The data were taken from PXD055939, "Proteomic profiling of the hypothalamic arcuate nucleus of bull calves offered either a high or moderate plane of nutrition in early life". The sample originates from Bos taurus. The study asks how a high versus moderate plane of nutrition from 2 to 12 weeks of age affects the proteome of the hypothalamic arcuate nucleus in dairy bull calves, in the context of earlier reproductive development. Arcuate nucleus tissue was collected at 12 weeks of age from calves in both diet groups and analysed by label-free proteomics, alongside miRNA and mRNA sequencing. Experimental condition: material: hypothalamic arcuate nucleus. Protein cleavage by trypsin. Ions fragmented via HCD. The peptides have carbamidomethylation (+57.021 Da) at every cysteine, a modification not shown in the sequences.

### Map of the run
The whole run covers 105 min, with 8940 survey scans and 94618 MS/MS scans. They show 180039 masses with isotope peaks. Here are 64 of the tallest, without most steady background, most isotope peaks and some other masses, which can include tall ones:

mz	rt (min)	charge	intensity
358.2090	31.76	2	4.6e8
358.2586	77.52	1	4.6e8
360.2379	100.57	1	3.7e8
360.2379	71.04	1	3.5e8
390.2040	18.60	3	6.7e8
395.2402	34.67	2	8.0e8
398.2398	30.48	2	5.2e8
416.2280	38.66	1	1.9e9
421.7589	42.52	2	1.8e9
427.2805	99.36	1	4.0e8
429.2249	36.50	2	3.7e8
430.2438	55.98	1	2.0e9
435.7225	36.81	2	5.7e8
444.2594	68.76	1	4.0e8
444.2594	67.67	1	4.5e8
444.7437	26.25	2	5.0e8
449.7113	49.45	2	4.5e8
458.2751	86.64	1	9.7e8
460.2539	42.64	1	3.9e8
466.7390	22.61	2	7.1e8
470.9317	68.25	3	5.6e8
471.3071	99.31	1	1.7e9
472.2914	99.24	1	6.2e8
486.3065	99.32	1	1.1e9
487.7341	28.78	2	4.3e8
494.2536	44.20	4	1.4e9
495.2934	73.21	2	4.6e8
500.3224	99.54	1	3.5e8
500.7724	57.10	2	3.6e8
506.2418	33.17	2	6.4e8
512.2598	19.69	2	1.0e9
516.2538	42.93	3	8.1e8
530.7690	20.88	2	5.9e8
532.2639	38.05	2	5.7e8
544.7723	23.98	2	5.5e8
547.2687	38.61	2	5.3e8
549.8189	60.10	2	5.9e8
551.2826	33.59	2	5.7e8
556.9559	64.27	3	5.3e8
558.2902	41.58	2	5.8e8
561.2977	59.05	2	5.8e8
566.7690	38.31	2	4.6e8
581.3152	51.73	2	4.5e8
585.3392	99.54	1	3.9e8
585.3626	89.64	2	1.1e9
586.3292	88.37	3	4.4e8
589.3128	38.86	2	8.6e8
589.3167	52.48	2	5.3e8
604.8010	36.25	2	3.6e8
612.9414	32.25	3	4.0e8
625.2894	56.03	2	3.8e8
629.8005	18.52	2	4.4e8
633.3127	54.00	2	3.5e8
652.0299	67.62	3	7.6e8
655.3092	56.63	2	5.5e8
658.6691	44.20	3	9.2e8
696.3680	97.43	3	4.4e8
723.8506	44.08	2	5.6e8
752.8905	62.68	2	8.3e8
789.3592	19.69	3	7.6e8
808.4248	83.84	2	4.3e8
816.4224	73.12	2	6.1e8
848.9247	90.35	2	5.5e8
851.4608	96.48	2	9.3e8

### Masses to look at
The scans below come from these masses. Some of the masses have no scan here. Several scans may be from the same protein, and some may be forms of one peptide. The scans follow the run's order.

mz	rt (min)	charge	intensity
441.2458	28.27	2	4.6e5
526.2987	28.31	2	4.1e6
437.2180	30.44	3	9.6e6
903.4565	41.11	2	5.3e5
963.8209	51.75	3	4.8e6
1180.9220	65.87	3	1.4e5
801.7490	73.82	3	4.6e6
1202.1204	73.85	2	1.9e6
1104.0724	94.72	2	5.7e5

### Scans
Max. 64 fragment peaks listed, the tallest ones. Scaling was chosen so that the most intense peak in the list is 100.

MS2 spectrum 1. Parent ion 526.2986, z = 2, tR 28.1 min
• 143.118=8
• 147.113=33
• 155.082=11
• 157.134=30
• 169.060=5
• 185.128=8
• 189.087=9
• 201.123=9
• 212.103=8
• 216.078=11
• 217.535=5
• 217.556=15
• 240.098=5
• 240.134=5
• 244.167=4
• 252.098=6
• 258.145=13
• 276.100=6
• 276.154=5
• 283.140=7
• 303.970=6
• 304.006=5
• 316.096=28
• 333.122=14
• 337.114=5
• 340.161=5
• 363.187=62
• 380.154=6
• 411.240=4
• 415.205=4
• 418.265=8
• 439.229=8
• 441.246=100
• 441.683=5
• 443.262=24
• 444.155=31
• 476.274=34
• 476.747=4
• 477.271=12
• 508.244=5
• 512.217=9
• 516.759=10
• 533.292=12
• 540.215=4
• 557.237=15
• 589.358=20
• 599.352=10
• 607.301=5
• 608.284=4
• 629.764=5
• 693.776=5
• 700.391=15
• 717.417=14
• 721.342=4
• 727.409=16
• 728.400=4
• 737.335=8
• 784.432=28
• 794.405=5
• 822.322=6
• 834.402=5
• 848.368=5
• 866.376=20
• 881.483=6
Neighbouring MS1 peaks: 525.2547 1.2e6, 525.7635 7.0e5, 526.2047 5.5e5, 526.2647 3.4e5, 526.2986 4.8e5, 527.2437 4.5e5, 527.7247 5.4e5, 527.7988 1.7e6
Fragment annotation: 147.113 is y1; 443.262 is y5; 599.352 is y7; 727.409 is y9; 784.432 is y10; 881.483 is y11; 441.246 is y11^2; 258.145 is y3-NH3; 143.118 is a2; 212.103 is PGG internal; 240.134 is PAA internal; 283.140 is PGGA internal; 340.161 is PGGAG internal; 439.229 is PGGAGV internal
Matches:
1) AVPGGAGVPAAGK (0.99)

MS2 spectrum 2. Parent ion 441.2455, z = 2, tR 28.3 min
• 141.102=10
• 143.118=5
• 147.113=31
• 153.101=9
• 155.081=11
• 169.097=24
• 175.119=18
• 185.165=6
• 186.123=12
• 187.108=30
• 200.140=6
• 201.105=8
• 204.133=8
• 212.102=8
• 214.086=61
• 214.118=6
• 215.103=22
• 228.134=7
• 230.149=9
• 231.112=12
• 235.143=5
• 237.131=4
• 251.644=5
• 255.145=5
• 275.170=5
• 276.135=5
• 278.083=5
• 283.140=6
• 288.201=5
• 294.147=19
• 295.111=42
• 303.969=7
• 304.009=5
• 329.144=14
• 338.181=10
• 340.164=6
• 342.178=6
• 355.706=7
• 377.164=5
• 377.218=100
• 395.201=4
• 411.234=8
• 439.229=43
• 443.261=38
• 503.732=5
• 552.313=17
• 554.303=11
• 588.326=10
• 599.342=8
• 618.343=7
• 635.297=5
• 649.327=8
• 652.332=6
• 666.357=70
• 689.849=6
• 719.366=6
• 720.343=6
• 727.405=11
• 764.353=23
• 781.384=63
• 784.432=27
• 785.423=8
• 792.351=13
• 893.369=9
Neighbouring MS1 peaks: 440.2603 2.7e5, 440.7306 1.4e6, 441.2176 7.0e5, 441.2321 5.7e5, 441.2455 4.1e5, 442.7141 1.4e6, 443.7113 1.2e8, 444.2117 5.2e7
Compared with scan 1, the neutral mass is about 170.11 Da lighter. Recurring here: scan 1's y1, y5, y7, y9 and y10.
Fragment annotation: 147.113 is y1; 204.133 is y2; 275.170 is y3; 443.261 is y5; 599.342 is y7; 727.405 is y9; 784.432 is y10; 155.081 is b2; 212.102 is b3; 283.140 is b4; 340.164 is b5; 439.229 is b6; 186.123 is y2-H2O; 187.108 is y2-NH3; 255.145 is a4; 411.234 is a6; 228.134 is AGV internal
Matches:
1) PGGAGVPAAGK (0.99)

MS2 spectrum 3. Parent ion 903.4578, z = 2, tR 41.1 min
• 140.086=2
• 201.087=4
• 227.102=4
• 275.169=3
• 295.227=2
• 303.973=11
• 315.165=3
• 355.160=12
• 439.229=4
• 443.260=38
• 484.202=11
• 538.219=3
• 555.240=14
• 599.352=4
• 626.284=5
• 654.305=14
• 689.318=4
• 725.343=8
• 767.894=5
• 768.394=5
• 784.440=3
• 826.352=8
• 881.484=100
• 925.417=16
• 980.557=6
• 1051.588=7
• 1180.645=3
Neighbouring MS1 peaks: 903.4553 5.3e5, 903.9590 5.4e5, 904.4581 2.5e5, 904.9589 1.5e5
Compared with scan 1, this peptide measures about 754.32 Da heavier. Recurring here: scan 1's y5, y7, y10 and y11.
Fragment annotation: 275.169 is y3; 443.260 is y5; 599.352 is y7; 784.440 is y10; 881.484 is y11; 980.557 is y12; 1051.588 is y13; 1180.645 is y14; 767.894 is y17^2; 201.087 is b2; 626.284 is b6; 826.352 is b8; 925.417 is b9; 227.102 is PE internal; 355.160 is PEQ internal; 439.229 is PGGAGV internal; 484.202 is PEQE internal; 555.240 is PEQEA internal; 654.305 is PEQEAV internal; 768.394 is y17^2+i
Matches:
1) AEAPEQEAVPGGAGVPAAGK (0.99)

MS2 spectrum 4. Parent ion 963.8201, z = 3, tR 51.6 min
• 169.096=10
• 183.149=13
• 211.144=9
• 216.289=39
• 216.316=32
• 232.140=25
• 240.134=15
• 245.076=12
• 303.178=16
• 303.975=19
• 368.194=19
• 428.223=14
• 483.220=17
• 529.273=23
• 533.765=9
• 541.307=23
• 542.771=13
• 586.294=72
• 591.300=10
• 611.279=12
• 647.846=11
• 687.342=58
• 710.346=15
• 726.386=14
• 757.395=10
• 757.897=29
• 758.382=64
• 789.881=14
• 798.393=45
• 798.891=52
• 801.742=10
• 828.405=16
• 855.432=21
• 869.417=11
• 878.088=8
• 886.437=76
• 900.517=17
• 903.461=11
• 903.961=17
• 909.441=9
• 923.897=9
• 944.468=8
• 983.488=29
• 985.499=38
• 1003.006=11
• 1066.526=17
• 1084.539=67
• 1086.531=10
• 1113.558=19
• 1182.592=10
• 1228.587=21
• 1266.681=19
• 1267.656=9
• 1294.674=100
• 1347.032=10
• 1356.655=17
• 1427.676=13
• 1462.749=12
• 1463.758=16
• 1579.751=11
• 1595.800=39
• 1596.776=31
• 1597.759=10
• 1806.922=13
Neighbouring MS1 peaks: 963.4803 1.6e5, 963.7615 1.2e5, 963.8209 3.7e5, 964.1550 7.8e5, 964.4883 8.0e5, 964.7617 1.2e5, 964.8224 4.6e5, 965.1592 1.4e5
Fragment annotation: 232.140 is y2; 303.178 is y3; 529.273 is y5; 586.294 is y6; 687.342 is y7; 758.382 is y8; 886.437 is y9; 985.499 is y10; 1113.558 is y11; 1228.587 is y12; 1356.655 is y13; 1427.676 is y14; 1595.800 is y16; 798.393 is y16^2; 903.461 is y18^2; 428.223 is b4; 541.307 is b5; 726.386 is b7; 855.432 is b8; 983.488 is b9; 1084.539 is b10; 542.771 is b10^2; 591.300 is b11^2; 1294.674 is b12; 647.846 is b12^2; 1462.749 is b14; 1066.526 is b20^2; 869.417 is y9-NH3; 789.881 is y16-NH3^2; 533.765 is b10-H2O^2; 944.468 is b18-NH3^2; 1266.681 is a12; 169.096 is PA internal; 183.149 is PL-CO internal; 211.144 is PL internal; 240.134 is PAA internal; 368.194 is PAAQ internal; 483.220 is PAAQD internal; 611.279 is PAAQDQ internal; 798.891 is y16^2+i; 903.961 is y18^2+i; 1463.758 is b14+i
Matches:
1) RAEALGQEQTPLPAAQDQVQATGPEAGR (0.99)

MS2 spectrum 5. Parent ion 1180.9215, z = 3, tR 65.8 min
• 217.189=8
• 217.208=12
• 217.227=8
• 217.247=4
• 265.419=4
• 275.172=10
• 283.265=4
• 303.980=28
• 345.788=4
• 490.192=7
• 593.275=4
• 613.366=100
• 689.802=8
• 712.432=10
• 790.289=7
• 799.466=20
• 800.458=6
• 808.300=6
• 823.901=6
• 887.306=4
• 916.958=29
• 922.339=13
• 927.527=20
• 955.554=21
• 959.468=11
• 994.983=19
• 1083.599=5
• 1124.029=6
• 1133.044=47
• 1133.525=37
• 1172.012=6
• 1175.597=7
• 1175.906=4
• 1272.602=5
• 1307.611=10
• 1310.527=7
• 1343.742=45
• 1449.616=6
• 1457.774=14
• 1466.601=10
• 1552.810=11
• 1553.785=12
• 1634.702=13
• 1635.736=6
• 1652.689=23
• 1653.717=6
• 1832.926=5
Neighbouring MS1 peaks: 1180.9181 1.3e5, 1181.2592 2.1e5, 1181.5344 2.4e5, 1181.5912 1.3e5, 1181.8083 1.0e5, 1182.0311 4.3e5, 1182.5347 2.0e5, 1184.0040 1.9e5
Fragment annotation: 275.172 is y3; 927.527 is y11; 1552.810 is y17; 823.901 is b14^2; 959.468 is b17^2; 994.983 is b18^2; 1307.611 is b24^2
Matches:
1) RAEVPQSQEHWLGQAAEAPEQEAAPGGTGVLAAGK (0.60)
2) none of these (0.40)

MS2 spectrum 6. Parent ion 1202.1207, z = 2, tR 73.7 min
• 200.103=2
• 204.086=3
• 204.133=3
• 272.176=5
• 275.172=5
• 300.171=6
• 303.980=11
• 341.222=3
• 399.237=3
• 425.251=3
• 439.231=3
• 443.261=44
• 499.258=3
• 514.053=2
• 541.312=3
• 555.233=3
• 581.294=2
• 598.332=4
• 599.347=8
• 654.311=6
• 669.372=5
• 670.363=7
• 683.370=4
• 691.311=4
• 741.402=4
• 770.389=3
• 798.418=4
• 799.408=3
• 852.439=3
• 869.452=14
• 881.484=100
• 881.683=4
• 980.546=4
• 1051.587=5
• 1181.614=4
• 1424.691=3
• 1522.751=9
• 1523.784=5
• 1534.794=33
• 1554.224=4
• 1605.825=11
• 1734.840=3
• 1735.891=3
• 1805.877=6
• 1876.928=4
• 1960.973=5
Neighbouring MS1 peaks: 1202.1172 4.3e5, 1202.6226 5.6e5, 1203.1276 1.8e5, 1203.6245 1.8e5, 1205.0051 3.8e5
Against scan 3, this peptide measures about 597.33 Da heavier. Recurring here: that scan's y3, y5, y7, y11, y12 and y13. Shifted by that mass: scan 3's b2 to 798.418 (b7 here), b9 to 1522.751 (b14 here).
Fragment annotation: 204.133 is y2; 275.172 is y3; 443.261 is y5; 599.347 is y7; 881.484 is y11; 980.546 is y12; 1051.587 is y13; 1534.794 is y17; 1605.825 is y18; 1734.840 is y19; 1805.877 is y20; 1876.928 is y21; 300.171 is b2; 399.237 is b3; 598.332 is b5; 669.372 is b6; 798.418 is b7; 869.452 is b8; 1522.751 is b14; 1960.973 is b20; 852.439 is b8-NH3; 272.176 is a2; 200.103 is QA internal; 439.231 is PGGAGV internal; 654.311 is PEQEAV internal
Matches:
1) WLVQAAEAPEQEAVPGGAGVPAAGK (0.99)

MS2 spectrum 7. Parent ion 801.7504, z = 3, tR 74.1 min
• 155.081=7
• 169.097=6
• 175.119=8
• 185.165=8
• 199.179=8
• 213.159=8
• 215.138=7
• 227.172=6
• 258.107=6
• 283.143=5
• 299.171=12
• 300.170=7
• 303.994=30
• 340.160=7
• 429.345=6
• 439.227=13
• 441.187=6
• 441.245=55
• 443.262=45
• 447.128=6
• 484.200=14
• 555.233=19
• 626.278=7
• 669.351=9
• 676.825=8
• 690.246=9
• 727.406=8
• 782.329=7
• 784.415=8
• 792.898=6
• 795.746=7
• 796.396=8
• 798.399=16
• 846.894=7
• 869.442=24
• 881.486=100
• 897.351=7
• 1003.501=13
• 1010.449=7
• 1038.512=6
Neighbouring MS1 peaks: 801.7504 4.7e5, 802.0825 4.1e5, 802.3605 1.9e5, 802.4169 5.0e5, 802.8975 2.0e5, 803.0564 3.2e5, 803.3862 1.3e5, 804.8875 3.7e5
The same neutral mass as scan 6, in a different charge state and at about the same time. Recurring here: scan 6's b2, b7, b8, y5 and y11.
Fragment annotation: 443.262 is y5; 727.406 is y9; 881.486 is y11; 441.245 is y11^2; 300.170 is b2; 798.399 is b7; 869.442 is b8; 795.746 is prec-H2O^3; 155.081 is PG internal; 169.097 is AP internal; 185.165 is LV-CO internal; 213.159 is LV internal; 258.107 is EQ internal; 299.171 is VQA internal; 340.160 is PGGAG internal; 439.227 is PGGAGV internal; 484.200 is PEQE internal
Matches:
1) WLVQAAEAPEQEAVPGGAGVPAAGK (0.90)

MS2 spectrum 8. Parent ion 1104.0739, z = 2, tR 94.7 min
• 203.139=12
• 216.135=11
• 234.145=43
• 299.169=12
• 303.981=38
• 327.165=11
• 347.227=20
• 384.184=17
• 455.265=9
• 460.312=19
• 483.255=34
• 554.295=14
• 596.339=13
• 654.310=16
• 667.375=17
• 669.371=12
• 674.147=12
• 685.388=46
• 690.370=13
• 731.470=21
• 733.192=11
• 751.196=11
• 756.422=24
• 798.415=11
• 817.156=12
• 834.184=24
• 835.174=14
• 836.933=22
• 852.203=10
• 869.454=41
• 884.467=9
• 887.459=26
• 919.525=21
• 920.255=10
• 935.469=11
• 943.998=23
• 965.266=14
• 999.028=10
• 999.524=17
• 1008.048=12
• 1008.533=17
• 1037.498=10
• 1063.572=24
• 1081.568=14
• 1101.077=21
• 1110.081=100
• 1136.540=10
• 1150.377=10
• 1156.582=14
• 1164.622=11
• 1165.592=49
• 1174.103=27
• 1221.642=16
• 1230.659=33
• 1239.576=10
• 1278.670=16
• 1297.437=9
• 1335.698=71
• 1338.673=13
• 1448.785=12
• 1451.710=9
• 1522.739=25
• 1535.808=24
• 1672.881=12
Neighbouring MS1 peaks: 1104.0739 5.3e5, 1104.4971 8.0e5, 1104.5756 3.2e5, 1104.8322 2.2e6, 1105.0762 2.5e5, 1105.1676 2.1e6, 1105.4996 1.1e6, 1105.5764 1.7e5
Fragment annotation: 203.139 is y2; 685.388 is y8; 756.422 is y9; 1338.673 is y14; 669.371 is b6; 798.415 is b7; 869.454 is b8; 1451.710 is b13; 1522.739 is b14; 667.375 is y8-H2O
Matches:
1) WLVQAAEAPEQEVAPTGAGVLA (0.90)

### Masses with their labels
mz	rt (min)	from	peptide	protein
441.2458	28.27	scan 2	PGGAGVPAAGK	MAP6
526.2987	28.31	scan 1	AVPGGAGVPAAGK	MAP6
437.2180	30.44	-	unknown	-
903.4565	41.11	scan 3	AEAPEQEAVPGGAGVPAAGK	MAP6
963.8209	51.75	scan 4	RAEALGQEQTPLPAAQDQVQATGPEAGR	MAP6
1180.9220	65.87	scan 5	RAEVPQSQEHWLGQAAEAPEQEAAPGGTGVLAAGK (uncertain)	MAP6, if the peptide is right
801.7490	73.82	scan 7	WLVQAAEAPEQEAVPGGAGVPAAGK	MAP6
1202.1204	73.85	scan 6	WLVQAAEAPEQEAVPGGAGVPAAGK	MAP6
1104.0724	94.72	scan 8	WLVQAAEAPEQEVAPTGAGVLA	MAP6

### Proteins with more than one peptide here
- Scans 1, 2, 3, 4, 6, 7 and 8: 6 peptides of Microtubule associated protein 6 (MAP6, E1B919). These scans cover residues 255-276, 365-389 and 410-437 of its 912 residues. Scan 5 may belong here too.